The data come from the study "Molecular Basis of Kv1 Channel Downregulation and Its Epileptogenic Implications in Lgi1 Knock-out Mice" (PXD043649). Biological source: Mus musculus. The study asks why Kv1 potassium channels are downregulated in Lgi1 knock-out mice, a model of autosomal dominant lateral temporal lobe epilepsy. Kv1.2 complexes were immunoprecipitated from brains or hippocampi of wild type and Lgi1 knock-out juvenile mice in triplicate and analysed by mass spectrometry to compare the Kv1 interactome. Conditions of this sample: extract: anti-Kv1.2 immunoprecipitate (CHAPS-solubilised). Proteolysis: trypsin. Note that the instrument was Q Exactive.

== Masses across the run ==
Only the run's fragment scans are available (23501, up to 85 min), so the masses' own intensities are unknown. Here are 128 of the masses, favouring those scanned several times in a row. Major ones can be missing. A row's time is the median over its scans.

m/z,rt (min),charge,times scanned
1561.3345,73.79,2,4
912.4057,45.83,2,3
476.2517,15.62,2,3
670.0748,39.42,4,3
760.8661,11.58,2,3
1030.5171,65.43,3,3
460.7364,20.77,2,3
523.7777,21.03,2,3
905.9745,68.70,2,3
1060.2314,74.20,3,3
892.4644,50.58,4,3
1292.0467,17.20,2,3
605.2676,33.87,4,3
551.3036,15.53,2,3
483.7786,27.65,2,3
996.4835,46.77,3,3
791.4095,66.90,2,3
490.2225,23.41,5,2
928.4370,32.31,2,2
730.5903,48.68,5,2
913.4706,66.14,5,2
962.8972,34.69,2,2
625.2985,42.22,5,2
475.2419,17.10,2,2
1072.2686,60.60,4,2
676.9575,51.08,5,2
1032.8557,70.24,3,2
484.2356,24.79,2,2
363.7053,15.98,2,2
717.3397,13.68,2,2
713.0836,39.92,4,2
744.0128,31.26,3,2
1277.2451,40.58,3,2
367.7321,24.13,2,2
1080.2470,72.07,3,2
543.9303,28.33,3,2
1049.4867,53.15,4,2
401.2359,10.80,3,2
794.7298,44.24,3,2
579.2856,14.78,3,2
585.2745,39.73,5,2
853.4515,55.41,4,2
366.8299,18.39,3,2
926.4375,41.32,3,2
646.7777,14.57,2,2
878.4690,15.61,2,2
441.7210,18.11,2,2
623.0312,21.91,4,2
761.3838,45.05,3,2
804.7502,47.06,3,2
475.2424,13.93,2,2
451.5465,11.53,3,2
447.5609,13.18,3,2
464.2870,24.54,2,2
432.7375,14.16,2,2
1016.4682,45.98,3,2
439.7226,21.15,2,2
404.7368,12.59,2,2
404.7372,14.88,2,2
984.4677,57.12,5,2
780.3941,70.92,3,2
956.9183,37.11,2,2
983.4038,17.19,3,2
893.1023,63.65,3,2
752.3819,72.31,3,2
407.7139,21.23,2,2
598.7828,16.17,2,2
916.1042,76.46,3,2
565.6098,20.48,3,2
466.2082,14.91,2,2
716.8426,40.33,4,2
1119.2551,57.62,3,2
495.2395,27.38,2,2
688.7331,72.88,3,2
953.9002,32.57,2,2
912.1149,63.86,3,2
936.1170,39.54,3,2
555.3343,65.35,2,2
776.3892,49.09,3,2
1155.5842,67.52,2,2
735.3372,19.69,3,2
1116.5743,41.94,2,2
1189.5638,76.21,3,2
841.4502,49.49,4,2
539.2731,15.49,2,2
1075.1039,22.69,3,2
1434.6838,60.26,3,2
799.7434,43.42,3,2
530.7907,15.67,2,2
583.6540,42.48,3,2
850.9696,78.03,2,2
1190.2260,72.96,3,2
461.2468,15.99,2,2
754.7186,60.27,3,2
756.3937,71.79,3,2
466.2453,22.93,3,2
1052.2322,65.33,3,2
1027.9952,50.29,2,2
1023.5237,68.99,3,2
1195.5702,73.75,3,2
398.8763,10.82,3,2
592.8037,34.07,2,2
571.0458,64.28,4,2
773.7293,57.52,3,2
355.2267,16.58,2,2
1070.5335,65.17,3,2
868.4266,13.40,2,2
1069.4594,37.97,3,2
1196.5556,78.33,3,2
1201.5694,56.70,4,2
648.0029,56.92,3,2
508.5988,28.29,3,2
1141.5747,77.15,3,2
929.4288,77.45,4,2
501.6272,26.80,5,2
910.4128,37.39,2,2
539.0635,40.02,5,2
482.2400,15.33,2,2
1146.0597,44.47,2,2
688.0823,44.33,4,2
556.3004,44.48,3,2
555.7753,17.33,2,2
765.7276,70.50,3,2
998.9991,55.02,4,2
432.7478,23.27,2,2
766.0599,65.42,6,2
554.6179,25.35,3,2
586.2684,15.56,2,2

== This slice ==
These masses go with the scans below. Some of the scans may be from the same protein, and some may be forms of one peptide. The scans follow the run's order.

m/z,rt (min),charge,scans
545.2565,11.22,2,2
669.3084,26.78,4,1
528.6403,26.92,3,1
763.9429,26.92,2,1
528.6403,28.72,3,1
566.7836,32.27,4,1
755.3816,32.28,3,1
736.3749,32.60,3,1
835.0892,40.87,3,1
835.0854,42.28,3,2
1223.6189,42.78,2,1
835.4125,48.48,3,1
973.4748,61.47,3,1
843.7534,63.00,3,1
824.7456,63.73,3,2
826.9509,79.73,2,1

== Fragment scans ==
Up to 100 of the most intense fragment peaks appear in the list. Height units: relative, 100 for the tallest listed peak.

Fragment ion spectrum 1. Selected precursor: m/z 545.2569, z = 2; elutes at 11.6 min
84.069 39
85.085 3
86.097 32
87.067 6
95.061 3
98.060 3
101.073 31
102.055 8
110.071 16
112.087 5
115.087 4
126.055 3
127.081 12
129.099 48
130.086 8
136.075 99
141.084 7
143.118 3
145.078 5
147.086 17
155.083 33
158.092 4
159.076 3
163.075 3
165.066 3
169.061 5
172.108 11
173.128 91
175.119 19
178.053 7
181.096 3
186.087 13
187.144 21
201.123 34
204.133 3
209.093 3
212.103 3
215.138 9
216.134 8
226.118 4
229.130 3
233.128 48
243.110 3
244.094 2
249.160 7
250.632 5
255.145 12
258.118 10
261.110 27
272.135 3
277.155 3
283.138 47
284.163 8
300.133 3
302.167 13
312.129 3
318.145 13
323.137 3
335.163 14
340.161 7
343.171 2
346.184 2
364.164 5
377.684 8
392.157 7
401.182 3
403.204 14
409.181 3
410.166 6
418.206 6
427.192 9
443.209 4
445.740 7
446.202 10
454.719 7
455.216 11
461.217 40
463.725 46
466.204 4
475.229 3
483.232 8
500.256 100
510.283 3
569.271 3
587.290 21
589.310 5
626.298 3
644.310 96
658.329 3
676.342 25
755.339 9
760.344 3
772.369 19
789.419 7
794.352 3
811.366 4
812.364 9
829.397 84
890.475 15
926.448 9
Putative peptide: YPGQGSPGGNR
Posterior probability: 99%
Close rivals: none
Matched peaks:
112.087 → R-NH3 immonium
136.075 → Y immonium
155.083 → int PG
158.092 → y1-NH3
175.119 → y1
186.087 → int GQ
212.103 → int PGG
233.128 → a2
243.110 → b2-H2O
250.632 → y5++
272.135 → y2-NH3
283.138 → int PGQ
300.133 → b3-H2O
318.145 → b3
340.161 → int PGQG
346.184 → y3
377.684 → y8-H2O++
403.204 → y4
418.206 → a4
427.192 → int PGQGS
446.202 → b4
454.719 → y10-H2O++
455.216 → y10-NH3++
463.725 → y10++
483.232 → y5-NH3
500.256 → y5
587.290 → y6
626.298 → y7-H2O
644.310 → y7
755.339 → y8-NH3
772.369 → y8
812.364 → y9-NH3
829.397 → y9
926.448 → y10

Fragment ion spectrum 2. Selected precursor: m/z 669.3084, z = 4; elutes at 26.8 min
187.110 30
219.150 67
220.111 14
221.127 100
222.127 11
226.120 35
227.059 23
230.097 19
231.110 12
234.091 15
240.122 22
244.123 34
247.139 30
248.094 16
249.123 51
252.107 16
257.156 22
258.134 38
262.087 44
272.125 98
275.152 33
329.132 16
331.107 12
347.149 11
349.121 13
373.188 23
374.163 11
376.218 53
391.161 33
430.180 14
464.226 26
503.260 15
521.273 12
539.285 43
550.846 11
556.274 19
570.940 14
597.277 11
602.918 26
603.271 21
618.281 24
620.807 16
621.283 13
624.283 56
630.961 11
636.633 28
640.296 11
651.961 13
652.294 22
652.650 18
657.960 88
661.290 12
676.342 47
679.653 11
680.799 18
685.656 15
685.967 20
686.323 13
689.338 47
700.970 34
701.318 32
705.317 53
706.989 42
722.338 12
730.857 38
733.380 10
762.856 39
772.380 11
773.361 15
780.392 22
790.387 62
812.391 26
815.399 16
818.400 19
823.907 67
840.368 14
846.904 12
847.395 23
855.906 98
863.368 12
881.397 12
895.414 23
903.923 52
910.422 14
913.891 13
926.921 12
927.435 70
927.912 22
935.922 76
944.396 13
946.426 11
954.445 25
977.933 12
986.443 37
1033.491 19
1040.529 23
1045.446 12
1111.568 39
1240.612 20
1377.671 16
Putative peptide: QRGDVFTC[Carbamidomethyl]SVM[Oxidation]HEALHNHYTQK
Posterior probability: 99%
Close rivals: none
Matched peaks:
187.110 → int SV
221.127 → int FT-CO
226.120 → y5+++
234.091 → int TC[Carbamidomethyl]-CO
249.123 → int FT
262.087 → int TC[Carbamidomethyl]
272.125 → int GDV
331.107 → int TC[Carbamidomethyl]S-H2O
349.121 → int TC[Carbamidomethyl]S
376.218 → y3
464.226 → y7++
521.273 → y4-H2O
539.285 → y4
570.940 → y14+++
620.807 → y10++
624.283 → y15+++
657.960 → y16+++
676.342 → y5
686.323 → b6-NH3
689.338 → y11++
706.989 → y17+++
730.857 → y12-CH4SO++
762.856 → y12++
772.380 → y6-H2O
773.361 → y6-NH3
780.392 → y13-CH4SO++
790.387 → y6
812.391 → y13++
823.907 → y14-CH4SO++
846.904 → y14-H2O++
847.395 → y14-NH3++
855.906 → y14++
903.923 → y15-CH4SO++
910.422 → y7-NH3
926.921 → y15-H2O++
935.922 → y15++
946.426 → b8-H2O
954.445 → y16-CH4SO++
977.933 → y16-NH3++
986.443 → y16++
1040.529 → y8
1111.568 → y9
1240.612 → y10
1377.671 → y11

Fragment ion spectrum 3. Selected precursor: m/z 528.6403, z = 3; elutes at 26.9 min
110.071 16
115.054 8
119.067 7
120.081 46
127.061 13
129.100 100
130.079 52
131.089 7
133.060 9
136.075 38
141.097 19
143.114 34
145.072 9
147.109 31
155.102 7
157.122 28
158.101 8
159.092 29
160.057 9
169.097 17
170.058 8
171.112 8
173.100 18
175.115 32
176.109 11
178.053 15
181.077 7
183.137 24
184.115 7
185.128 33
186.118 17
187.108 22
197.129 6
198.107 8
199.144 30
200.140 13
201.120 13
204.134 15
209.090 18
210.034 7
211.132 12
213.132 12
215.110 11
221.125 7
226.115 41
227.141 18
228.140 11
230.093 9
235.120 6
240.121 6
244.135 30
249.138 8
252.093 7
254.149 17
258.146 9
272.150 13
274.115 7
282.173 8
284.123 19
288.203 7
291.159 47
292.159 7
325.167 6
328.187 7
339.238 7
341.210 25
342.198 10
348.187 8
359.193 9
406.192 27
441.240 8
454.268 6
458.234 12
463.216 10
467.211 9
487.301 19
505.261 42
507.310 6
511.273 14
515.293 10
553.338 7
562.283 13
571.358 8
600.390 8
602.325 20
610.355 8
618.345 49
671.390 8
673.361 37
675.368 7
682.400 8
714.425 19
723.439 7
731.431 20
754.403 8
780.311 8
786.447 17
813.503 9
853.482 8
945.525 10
Putative peptide: DKPLK[Carbamidomethyl]DVIIVDSGK
Posterior probability: 35%
Close rivals: DKPLKD[Carbamidomethyl]VIIVDSGK (prob. 15%); D[Carbamidomethyl]KPLKDVIIVDSGK (prob. 10%); [Carbamidomethyl]-DKPLKDVIIVDSGK (prob. 10%)
Matched peaks (top candidate):
187.108 → y2-NH3
204.134 → y2
226.115 → b2-H2O
406.192 → y4
454.268 → b4
505.261 → y5
618.345 → y6
731.431 → y7
754.403 → b6
853.482 → b7
945.525 → y9

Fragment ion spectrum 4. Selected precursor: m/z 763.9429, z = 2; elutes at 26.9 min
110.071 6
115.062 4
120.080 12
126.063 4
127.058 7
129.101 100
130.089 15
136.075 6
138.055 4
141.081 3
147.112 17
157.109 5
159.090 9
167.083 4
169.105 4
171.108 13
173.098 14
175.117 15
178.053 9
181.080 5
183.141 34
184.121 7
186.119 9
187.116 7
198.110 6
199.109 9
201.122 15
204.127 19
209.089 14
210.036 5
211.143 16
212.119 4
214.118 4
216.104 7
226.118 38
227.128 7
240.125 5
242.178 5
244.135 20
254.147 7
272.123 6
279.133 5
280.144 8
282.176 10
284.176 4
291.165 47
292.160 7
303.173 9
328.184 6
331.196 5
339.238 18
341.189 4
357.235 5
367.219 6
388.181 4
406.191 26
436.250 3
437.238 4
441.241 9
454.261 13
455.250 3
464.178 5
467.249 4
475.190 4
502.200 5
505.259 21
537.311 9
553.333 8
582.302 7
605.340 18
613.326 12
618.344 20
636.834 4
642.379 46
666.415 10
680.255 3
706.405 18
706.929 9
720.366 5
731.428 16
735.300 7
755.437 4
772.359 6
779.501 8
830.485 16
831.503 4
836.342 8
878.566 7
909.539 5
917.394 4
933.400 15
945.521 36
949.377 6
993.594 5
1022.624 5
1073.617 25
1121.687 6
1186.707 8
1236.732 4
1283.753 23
Putative peptide: DKPLKDVIIVDSGK
Posterior probability: 99%
Close rivals: none
Matched peaks:
129.101 → y1-H2O
147.112 → y1
226.118 → b2-H2O
291.165 → y3
328.184 → int DVI
339.238 → int KPL
388.181 → y4-H2O
406.191 → y4
436.250 → b4-H2O
437.238 → b4-NH3
454.261 → b4
505.259 → y5
537.311 → y10++
553.333 → int PLKDV
618.344 → y6
642.379 → y12++
666.415 → int PLKDVI
731.428 → y7
909.539 → b8
945.521 → y9
1022.624 → b9
1073.617 → y10
1121.687 → b10
1186.707 → y11
1283.753 → y12

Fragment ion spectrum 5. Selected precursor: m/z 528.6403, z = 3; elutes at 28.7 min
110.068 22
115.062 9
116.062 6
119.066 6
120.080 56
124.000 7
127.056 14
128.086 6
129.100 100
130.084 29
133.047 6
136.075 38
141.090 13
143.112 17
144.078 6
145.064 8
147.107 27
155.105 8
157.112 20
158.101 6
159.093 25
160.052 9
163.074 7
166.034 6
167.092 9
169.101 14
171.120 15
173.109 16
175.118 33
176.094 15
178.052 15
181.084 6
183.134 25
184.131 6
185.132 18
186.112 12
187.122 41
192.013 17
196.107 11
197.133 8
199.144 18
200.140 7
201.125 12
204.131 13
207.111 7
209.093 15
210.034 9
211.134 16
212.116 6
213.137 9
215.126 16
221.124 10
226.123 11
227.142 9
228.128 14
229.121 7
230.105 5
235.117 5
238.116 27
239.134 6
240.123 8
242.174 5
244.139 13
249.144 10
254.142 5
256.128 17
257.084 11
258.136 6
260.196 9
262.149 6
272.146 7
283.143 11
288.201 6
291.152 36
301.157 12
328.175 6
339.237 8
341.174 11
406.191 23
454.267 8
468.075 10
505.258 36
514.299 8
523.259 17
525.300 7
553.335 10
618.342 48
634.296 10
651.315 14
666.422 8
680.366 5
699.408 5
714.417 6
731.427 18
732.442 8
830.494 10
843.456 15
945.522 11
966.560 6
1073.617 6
Putative peptide: D[Carbamidomethyl]KPLKDVIIVDSGK
Posterior probability: 25%
Close rivals: [Carbamidomethyl]-DKPLKDVIIVDSGK (prob. 20%); DKPLK[Carbamidomethyl]DVIIVDSGK (prob. 15%); DK[Carbamidomethyl]PLKDVIIVDSGK (prob. 10%)
Matched peaks (top candidate):
129.100 → y1-H2O
130.084 → y1-NH3
204.131 → y2
406.191 → y4
505.258 → y5
618.342 → y6
731.427 → y7
830.494 → y8
945.522 → y9
966.560 → b8
1073.617 → y10

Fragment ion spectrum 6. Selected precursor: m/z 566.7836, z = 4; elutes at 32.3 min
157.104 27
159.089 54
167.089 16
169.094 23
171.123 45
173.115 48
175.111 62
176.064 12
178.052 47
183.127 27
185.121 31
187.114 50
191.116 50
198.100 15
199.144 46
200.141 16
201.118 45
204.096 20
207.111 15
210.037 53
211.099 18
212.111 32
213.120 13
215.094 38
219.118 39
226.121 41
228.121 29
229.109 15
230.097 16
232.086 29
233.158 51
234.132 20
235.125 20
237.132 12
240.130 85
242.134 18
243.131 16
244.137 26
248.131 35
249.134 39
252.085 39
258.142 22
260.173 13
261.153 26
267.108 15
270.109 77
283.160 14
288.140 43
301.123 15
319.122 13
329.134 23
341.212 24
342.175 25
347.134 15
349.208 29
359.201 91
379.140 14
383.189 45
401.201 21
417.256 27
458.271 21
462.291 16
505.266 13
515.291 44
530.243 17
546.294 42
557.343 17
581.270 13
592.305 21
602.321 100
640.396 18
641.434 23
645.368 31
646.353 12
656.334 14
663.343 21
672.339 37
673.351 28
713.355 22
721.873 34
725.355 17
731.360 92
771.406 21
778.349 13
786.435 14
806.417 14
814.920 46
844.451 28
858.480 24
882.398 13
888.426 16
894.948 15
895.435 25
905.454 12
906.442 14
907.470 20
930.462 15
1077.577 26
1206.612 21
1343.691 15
Putative peptide: GSLFAC[Carbamidomethyl]SVVHEGLHNH[Carbamidomethyl]LTTK
Posterior probability: 40%
Close rivals: GSLFAC[Carbamidomethyl]SVVHEGLH[Carbamidomethyl]NHLTTK (prob. 35%)
Matched peaks (top candidate):
175.111 → y3++
240.130 → b3-H2O
258.142 → b3
349.208 → y3
462.291 → y4
663.343 → y11-H2O++
672.339 → y11++
713.355 → y12-NH3++
721.873 → y12++
771.406 → y13++
806.417 → y14-NH3++
814.920 → y14++
894.948 → y15++
907.470 → y7
930.462 → y16++
1077.577 → y9
1206.612 → y10
1343.691 → y11

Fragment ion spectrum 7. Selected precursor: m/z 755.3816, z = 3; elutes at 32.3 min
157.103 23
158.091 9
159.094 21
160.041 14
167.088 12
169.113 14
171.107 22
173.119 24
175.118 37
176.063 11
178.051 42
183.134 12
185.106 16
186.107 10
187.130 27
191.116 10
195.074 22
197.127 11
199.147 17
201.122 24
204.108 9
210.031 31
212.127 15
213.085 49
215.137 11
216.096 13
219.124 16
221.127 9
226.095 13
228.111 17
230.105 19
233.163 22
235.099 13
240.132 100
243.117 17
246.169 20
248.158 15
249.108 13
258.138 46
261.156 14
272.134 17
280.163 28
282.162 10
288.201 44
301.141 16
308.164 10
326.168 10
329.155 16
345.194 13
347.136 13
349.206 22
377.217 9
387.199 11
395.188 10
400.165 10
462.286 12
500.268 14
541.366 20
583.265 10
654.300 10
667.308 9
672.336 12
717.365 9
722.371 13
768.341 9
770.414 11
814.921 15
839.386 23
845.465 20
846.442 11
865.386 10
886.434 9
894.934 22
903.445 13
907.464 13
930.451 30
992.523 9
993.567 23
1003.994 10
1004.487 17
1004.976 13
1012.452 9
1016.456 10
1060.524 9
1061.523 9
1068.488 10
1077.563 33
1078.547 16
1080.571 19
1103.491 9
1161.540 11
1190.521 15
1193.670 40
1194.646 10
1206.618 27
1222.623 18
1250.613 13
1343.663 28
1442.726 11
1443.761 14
Putative peptide: GSLFAC[Carbamidomethyl]SVVHEGLHNH[Carbamidomethyl]LTTK
Posterior probability: 65%
Close rivals: GSLFAC[Carbamidomethyl]SVVHEGLH[Carbamidomethyl]NHLTTK (prob. 5%)
Matched peaks (top candidate):
240.132 → b3-H2O
248.158 → y2
258.138 → b3
347.136 → int C[Carbamidomethyl]SV
349.206 → y3
387.199 → b4-H2O
462.286 → y4
672.336 → y11++
770.414 → y6
814.921 → y14++
894.934 → y15++
907.464 → y7
930.451 → y16++
1003.994 → y17++
1004.487 → y17++ isotope
1060.524 → y18++
1077.563 → y9
1206.618 → y10
1343.663 → y11
1442.726 → y12

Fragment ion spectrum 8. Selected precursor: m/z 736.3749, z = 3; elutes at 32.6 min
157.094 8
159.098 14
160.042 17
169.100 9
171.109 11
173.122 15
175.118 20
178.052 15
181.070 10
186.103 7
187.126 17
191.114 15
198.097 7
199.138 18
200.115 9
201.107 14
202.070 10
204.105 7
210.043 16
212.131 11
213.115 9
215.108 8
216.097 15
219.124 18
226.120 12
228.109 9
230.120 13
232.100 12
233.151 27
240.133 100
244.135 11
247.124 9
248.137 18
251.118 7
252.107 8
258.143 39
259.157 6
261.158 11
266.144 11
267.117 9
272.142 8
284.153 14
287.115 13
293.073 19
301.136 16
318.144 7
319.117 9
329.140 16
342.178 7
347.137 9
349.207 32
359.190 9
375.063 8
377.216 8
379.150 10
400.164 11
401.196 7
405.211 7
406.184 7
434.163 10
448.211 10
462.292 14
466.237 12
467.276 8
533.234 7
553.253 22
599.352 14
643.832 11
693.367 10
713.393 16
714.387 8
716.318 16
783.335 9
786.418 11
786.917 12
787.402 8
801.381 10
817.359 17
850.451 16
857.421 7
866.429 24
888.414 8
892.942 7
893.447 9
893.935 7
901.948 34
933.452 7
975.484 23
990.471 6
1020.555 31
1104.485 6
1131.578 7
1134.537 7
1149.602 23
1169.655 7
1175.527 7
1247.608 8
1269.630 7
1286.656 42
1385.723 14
Putative peptide: GSLFAC[Carbamidomethyl]SVVHEGLHNHLTTK
Posterior probability: 99%
Close rivals: none
Matched peaks:
240.133 → b3-H2O
258.143 → b3
347.137 → int C[Carbamidomethyl]SV
349.207 → y3
377.216 → a4
405.211 → b4
462.292 → y4
466.237 → int NHLT
599.352 → y5
643.832 → y11++
693.367 → y12++
713.393 → y6
786.418 → y14++
786.917 → y14++ isotope
850.451 → y7
857.421 → y15-H2O++
866.429 → y15++
892.942 → y16-H2O++
893.447 → y16-NH3++
901.948 → y16++
975.484 → y17++
1020.555 → y9
1131.578 → y10-H2O
1149.602 → y10
1269.630 → y11-NH3
1286.656 → y11
1385.723 → y12

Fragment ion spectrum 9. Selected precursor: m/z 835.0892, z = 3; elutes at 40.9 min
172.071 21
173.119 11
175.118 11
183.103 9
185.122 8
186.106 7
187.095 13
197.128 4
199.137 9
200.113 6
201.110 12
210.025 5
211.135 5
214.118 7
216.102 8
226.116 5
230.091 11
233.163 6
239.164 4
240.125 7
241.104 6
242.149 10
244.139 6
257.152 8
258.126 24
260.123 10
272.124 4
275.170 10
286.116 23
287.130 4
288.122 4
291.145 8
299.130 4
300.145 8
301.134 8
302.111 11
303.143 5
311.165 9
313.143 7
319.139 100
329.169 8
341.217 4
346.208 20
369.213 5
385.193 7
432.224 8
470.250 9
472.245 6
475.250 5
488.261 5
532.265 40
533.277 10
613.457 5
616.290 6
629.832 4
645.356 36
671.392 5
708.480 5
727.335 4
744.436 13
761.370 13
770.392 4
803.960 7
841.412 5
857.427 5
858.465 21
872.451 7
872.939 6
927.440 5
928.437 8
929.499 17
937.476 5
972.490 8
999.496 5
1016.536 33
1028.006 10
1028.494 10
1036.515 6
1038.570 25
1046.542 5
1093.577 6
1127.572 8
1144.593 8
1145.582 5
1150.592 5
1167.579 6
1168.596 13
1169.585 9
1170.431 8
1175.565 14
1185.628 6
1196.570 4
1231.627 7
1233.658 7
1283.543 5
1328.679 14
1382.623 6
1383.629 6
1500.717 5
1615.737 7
Putative peptide: NGFIQSLKDD[Carbamidomethyl]PSQSANVLGEAQK
Posterior probability: 50%
Close rivals: NGFIQSLKD[Carbamidomethyl]DPSQSANVLGEAQK (prob. 35%); NGFIQSLK[Carbamidomethyl]DDPSQSANVLGEAQK (prob. 5%)
Matched peaks (top candidate):
172.071 → b2
214.118 → int NV
242.149 → int IQ
258.126 → y5-NH3++
275.170 → y2
291.145 → a3
302.111 → b3-NH3
319.139 → b3
346.208 → y3
432.224 → b4
475.250 → y4
532.265 → y5
645.356 → y6
858.465 → y8
929.499 → y9
972.490 → y18++
999.496 → y10-NH3
1016.536 → y10
1028.006 → y19-NH3++
1036.515 → y19++
1127.572 → y11-NH3
1144.593 → y11
1175.565 → b10
1231.627 → y12
1328.679 → y13
1500.717 → y14
1615.737 → y15

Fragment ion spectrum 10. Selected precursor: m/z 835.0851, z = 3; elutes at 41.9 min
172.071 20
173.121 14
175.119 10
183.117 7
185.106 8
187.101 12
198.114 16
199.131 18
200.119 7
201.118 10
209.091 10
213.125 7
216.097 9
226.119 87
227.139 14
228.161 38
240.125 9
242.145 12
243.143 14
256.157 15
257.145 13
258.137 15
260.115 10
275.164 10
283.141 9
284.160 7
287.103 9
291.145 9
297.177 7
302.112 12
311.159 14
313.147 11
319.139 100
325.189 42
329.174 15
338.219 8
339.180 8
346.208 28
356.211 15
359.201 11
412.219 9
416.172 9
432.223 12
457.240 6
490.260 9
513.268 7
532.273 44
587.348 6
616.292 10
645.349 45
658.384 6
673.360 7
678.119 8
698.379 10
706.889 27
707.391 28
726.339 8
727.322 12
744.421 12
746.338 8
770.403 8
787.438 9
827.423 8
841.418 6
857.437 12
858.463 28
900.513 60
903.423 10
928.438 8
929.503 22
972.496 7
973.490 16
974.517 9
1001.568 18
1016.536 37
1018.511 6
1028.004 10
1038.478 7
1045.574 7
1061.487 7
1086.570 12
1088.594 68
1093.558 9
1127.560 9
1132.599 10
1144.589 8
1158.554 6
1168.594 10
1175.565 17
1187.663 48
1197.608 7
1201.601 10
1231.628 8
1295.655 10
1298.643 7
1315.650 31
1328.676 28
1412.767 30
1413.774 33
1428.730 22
Putative peptide: NGFIQSLKD[Carbamidomethyl]DPSQSANVLGEAQK
Posterior probability: 30%
Close rivals: NGFIQSLKDD[Carbamidomethyl]PSQSANVLGEAQK (prob. 30%); NGFIQSLK[Carbamidomethyl]DDPSQSANVLGEAQK (prob. 10%)
Matched peaks (top candidate):
172.071 → b2
291.145 → a3
302.112 → b3-NH3
313.147 → int PSQ
319.139 → b3
346.208 → y3
432.223 → b4
457.240 → y4-H2O
532.273 → y5
645.349 → y6
744.421 → y7
858.463 → y8
929.503 → y9
1016.536 → y10
1028.004 → y19-NH3++
1127.560 → y11-NH3
1144.589 → y11
1175.565 → b10
1231.628 → y12
1328.676 → y13

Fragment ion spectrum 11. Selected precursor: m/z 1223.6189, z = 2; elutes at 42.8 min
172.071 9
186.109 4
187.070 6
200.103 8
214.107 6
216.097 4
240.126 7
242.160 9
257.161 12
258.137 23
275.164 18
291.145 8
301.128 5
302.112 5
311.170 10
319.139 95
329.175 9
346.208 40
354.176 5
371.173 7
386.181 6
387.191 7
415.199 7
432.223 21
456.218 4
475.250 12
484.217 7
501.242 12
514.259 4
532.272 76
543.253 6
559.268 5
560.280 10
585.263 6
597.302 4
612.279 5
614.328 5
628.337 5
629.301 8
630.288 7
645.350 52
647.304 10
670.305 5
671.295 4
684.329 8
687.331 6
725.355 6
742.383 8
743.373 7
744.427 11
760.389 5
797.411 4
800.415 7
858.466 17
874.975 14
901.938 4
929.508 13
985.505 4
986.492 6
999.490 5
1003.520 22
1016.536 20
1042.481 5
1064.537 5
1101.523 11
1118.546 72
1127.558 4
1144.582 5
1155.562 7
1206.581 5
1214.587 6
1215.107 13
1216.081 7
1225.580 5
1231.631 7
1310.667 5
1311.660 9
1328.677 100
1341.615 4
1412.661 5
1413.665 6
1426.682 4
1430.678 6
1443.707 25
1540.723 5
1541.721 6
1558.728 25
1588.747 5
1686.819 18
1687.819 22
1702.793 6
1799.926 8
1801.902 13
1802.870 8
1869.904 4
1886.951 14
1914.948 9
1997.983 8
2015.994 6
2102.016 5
Putative peptide: NGFIQSLKDDPSQSANVLGEAQK
Posterior probability: 99%
Close rivals: none
Matched peaks:
172.071 → b2
187.070 → int GE
200.103 → int AQ
216.097 → int QS
257.161 → y2-H2O
291.145 → a3
301.128 → b3-H2O
302.112 → b3-NH3
319.139 → b3
346.208 → y3
415.199 → b4-NH3
432.223 → b4
475.250 → y4
514.259 → y5-H2O
532.272 → y5
543.253 → b5-NH3
560.280 → b5
585.263 → int PSQSAN
628.337 → y6-NH3
629.301 → b6-H2O
630.288 → b6-NH3
645.350 → y6
647.304 → b6
742.383 → b7-H2O
743.373 → b7-NH3
744.427 → y7
760.389 → b7
858.466 → y8
929.508 → y9
985.505 → b9-H2O
986.492 → b19++
999.490 → y19-NH3++
1003.520 → b9
1016.536 → y10
1042.481 → b20-NH3++
1064.537 → y20++
1101.523 → b10-NH3
1118.546 → b10
1127.558 → y11-NH3
1144.582 → y11
1214.587 → precursor-H2O++
1215.107 → precursor-NH3++
1231.631 → y12
1310.667 → y13-H2O
1311.660 → y13-NH3
1328.677 → y13
1412.661 → b13-H2O
1413.665 → b13-NH3
1426.682 → y14-NH3
1430.678 → b13
1443.707 → y14
1540.723 → y15-H2O
1541.721 → y15-NH3
1558.728 → y15
1588.747 → b15
1686.819 → y16
1687.819 → y16 isotope
1702.793 → b16
1799.926 → y17
1869.904 → y18-NH3
1886.951 → y18
1914.948 → b18
1997.983 → y19-NH3

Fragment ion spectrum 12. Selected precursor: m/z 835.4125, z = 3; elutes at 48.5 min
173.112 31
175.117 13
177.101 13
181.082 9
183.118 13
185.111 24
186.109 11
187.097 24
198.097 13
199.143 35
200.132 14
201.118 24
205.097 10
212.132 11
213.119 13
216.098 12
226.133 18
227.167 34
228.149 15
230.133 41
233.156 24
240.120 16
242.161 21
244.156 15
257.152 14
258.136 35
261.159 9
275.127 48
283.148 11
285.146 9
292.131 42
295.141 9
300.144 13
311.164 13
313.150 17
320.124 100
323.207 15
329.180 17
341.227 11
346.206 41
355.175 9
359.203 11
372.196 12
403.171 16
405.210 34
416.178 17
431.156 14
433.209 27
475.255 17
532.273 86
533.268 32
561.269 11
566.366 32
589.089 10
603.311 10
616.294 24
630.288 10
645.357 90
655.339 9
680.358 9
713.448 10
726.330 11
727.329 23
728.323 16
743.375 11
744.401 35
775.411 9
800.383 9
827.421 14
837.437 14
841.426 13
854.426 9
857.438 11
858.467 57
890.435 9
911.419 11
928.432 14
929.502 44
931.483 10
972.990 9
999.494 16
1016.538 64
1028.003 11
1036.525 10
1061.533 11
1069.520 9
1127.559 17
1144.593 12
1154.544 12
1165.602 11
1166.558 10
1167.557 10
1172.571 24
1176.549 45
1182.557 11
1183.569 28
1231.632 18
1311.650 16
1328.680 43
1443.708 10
Compared with scan 11, the neutral mass is about 57.99 Da heavier. Recurring here: that scan's y6, y8, y9, y10, y11, y12, y13 and y14. Shifted by that mass: scan 11's b9 to 1061.533, b10 to 1176.549.
Putative peptide: NGFIQSLK[Carboxymethyl]DDPSQSANVLGEAQK
Posterior probability: 70%
Close rivals: none
Matched peaks:
295.141 → int PSQ-H2O
313.150 → int PSQ
329.180 → y3-NH3
346.206 → y3
475.255 → y4
532.273 → y5
630.288 → b6-NH3
645.357 → y6
743.375 → b7-NH3
858.467 → y8
929.502 → y9
972.990 → y18++
999.494 → y10-NH3
1016.538 → y10
1028.003 → y19-H2O++
1061.533 → b9
1127.559 → y11-NH3
1144.593 → y11
1176.549 → b10
1231.632 → y12
1311.650 → y13-NH3
1328.680 → y13
1443.708 → y14

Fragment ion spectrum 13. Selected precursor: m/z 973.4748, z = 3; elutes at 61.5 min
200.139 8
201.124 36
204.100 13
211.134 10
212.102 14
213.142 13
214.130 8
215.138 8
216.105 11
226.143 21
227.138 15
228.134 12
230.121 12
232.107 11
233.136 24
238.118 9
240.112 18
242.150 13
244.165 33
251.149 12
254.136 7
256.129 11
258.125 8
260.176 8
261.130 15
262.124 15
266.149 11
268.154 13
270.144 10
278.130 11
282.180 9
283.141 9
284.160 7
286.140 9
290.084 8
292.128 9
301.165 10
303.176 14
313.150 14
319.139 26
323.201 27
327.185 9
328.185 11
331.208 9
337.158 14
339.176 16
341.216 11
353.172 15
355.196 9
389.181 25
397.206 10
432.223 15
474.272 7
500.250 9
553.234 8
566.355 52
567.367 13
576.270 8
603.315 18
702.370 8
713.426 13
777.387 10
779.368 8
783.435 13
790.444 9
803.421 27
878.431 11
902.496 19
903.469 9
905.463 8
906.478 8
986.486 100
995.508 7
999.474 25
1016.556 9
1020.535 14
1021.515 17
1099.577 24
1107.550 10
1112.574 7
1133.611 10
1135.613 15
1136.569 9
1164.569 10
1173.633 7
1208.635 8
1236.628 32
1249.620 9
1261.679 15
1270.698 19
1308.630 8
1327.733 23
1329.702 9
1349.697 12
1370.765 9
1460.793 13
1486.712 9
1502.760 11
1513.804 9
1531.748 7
Putative peptide: [Carbamidomethyl]-FNKEQQNAFYEILHLPNLTEEQR
Posterior probability: 30%
Close rivals: none
Matched peaks:
303.176 → y2
319.139 → b2
432.223 → y3
576.270 → b4
986.486 → y8
999.474 → b8-H2O
1099.577 → y9
1236.628 → y10
1308.630 → b21++
1349.697 → y11

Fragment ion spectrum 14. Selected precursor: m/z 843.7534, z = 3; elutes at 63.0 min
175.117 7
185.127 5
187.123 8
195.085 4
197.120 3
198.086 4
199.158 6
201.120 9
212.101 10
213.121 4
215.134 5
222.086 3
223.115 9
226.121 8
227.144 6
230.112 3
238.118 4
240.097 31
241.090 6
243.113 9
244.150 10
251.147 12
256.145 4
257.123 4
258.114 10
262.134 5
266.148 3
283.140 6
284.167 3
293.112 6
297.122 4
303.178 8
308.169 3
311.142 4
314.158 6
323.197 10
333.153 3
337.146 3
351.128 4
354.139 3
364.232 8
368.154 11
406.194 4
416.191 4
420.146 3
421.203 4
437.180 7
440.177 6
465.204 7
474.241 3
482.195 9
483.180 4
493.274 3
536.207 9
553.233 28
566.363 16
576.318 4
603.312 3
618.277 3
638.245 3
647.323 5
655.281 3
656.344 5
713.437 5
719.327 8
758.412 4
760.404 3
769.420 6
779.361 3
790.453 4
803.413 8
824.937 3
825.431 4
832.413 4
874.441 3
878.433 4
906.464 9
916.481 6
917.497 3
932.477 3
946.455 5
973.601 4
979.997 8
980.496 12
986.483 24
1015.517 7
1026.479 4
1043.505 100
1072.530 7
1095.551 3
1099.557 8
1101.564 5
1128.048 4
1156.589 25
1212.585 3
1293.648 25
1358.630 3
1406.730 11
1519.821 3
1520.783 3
Putative peptide: EQQNAFYEILHLPNLTE[Carbamidomethyl]EQR
Posterior probability: 40%
Close rivals: EQQNAFYEILHLPNLTEE[Carbamidomethyl]QR (prob. 35%)
Matched peaks (top candidate):
175.117 → y1
212.101 → int PN
230.112 → a2
240.097 → b2-H2O
251.147 → int LH
257.123 → int QQ
293.112 → int YE
303.178 → y2
333.153 → int NAF
364.232 → int ILH
368.154 → b3-H2O
406.194 → int YEI
440.177 → int FYE
482.195 → b4-H2O
483.180 → b4-NH3
493.274 → int EILH
553.233 → b5-H2O
618.277 → y4
647.323 → y10++
719.327 → y5
760.404 → y12++
824.937 → y13++
825.431 → y13++ isotope
832.413 → y6
906.464 → y14++
946.455 → y7
979.997 → y15++
980.496 → y15++ isotope
1015.517 → y16++
1026.479 → y8-NH3
1043.505 → y8
1072.530 → y17++
1128.048 → y18-NH3++
1156.589 → y9
1293.648 → y10
1406.730 → y11
1519.821 → y12

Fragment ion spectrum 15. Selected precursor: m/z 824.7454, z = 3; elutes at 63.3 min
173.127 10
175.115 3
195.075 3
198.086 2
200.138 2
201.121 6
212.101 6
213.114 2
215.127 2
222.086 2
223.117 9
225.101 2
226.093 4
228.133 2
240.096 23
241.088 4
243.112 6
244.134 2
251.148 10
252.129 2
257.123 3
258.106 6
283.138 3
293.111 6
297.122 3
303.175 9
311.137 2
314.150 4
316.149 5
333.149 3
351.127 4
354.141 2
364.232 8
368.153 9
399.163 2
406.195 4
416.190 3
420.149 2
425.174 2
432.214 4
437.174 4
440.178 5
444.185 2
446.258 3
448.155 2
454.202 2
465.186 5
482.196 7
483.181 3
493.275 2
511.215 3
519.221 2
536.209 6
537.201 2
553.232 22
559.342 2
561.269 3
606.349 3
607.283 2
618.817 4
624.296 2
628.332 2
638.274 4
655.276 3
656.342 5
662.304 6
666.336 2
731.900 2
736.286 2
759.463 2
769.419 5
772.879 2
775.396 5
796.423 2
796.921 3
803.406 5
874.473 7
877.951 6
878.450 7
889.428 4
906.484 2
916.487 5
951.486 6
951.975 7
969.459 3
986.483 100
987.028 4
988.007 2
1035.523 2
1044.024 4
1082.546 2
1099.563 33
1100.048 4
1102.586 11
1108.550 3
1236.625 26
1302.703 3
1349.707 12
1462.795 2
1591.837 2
Putative peptide: EQQNAFYEILHLPNLTEEQR
Posterior probability: 99%
Close rivals: none
Matched peaks:
175.115 → y1
200.138 → int NL-CO
212.101 → int PN
228.133 → int NL
240.096 → b2-H2O
251.148 → int LH
257.123 → int QQ
258.106 → b2
293.111 → int YE
303.175 → y2
311.137 → int FY
364.232 → int ILH
368.153 → b3-H2O
406.195 → int YEI
432.214 → y3
440.178 → int FYE
482.196 → b4-H2O
483.181 → b4-NH3
493.275 → int EILH
511.215 → int AFYE
553.232 → b5-H2O
618.817 → y10++
662.304 → y5
731.900 → y12++
775.396 → y6
796.423 → y13++
796.921 → y13++ isotope
877.951 → y14++
878.450 → y14++ isotope
889.428 → y7
951.486 → y15++
969.459 → y8-NH3
986.483 → y8
1035.523 → y17-NH3++
1044.024 → y17++
1082.546 → y9-NH3
1099.563 → y9
1236.625 → y10
1349.707 → y11
1462.795 → y12
1591.837 → y13

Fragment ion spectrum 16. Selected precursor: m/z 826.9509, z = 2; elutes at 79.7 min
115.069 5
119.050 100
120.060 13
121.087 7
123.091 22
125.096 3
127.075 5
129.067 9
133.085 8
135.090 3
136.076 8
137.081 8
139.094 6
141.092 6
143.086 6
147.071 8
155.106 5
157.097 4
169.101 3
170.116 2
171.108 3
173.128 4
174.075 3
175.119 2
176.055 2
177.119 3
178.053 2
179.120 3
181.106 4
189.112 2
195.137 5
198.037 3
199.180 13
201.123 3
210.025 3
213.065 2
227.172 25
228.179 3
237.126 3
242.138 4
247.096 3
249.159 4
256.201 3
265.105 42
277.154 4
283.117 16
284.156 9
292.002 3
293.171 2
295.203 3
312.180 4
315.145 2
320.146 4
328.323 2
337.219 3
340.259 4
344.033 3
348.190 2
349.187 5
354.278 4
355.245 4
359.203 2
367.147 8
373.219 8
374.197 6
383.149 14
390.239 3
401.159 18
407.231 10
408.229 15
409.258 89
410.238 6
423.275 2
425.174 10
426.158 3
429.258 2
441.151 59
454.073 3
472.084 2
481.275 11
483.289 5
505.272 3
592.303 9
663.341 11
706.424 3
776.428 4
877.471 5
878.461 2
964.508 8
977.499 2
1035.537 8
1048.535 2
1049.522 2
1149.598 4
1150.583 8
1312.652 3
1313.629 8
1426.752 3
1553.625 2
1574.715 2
Putative peptide: LLIYS[Formyl]ASTLASGVSSR
Posterior probability: 40%
Close rivals: none
Matched peaks:
136.076 → Y immonium
175.119 → y1
199.180 → a2
227.172 → b2
340.259 → b3
349.187 → y3
505.272 → y5
592.303 → y6
663.341 → y7
776.428 → b7
877.471 → b8
964.508 → y10
1035.537 → y11
1150.583 → y12
1313.629 → y13

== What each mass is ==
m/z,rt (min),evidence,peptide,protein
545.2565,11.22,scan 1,YPGQGSPGGNR,Prnp
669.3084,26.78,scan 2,QRGDVFTC[Carbamidomethyl]SVM[Oxidation]HEALHNHYTQK,-
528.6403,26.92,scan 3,DKPLK[Carbamidomethyl]DVIIVDSGK (only a guess),"Ppib, if the peptide is right"
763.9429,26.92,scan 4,DKPLKDVIIVDSGK,Ppib
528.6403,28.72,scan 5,D[Carbamidomethyl]KPLKDVIIVDSGK (only a guess),"Ppib, if the peptide is right"
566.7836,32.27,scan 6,GSLFAC[Carbamidomethyl]SVVHEGLHNH[Carbamidomethyl]LTTK (only a guess),"Ig-like domain-containing protein (Q9D8L4), if the peptide is right"
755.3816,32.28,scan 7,GSLFAC[Carbamidomethyl]SVVHEGLHNH[Carbamidomethyl]LTTK (uncertain),"Ig-like domain-containing protein (Q9D8L4), if the peptide is right"
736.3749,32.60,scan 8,GSLFAC[Carbamidomethyl]SVVHEGLHNHLTTK,Ig-like domain-containing protein (Q9D8L4)
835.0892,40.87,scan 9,NGFIQSLKDD[Carbamidomethyl]PSQSANVLGEAQK (site uncertain),"spa of Staphylococcus aureus, a contaminant"
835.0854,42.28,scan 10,NGFIQSLKD[Carbamidomethyl]DPSQSANVLGEAQK (only a guess),"spa of Staphylococcus aureus, a contaminant, if the peptide is right"
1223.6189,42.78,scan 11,NGFIQSLKDDPSQSANVLGEAQK,"spa of Staphylococcus aureus, a contaminant"
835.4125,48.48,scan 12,NGFIQSLK[Carboxymethyl]DDPSQSANVLGEAQK (uncertain),"spa of Staphylococcus aureus, a contaminant, if the peptide is right"
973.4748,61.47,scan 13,[Carbamidomethyl]-FNKEQQNAFYEILHLPNLTEEQR (only a guess),"spa of Staphylococcus aureus, a contaminant, if the peptide is right"
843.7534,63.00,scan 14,EQQNAFYEILHLPNLTE[Carbamidomethyl]EQR (only a guess),"spa of Staphylococcus aureus, a contaminant, if the peptide is right"
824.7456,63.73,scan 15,EQQNAFYEILHLPNLTEEQR,"spa of Staphylococcus aureus, a contaminant"
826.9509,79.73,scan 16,LLIYS[Formyl]ASTLASGVSSR (only a guess),-

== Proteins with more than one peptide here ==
- Scans 9, 11 and 15: 2 peptides of Immunoglobulin G-binding protein A (spa, P38507, Staphylococcus aureus), a common contaminant. These scans cover residues 62-84 and 277-296 of its 508 residues. Scans 10, 12, 13 and 14 may belong here too.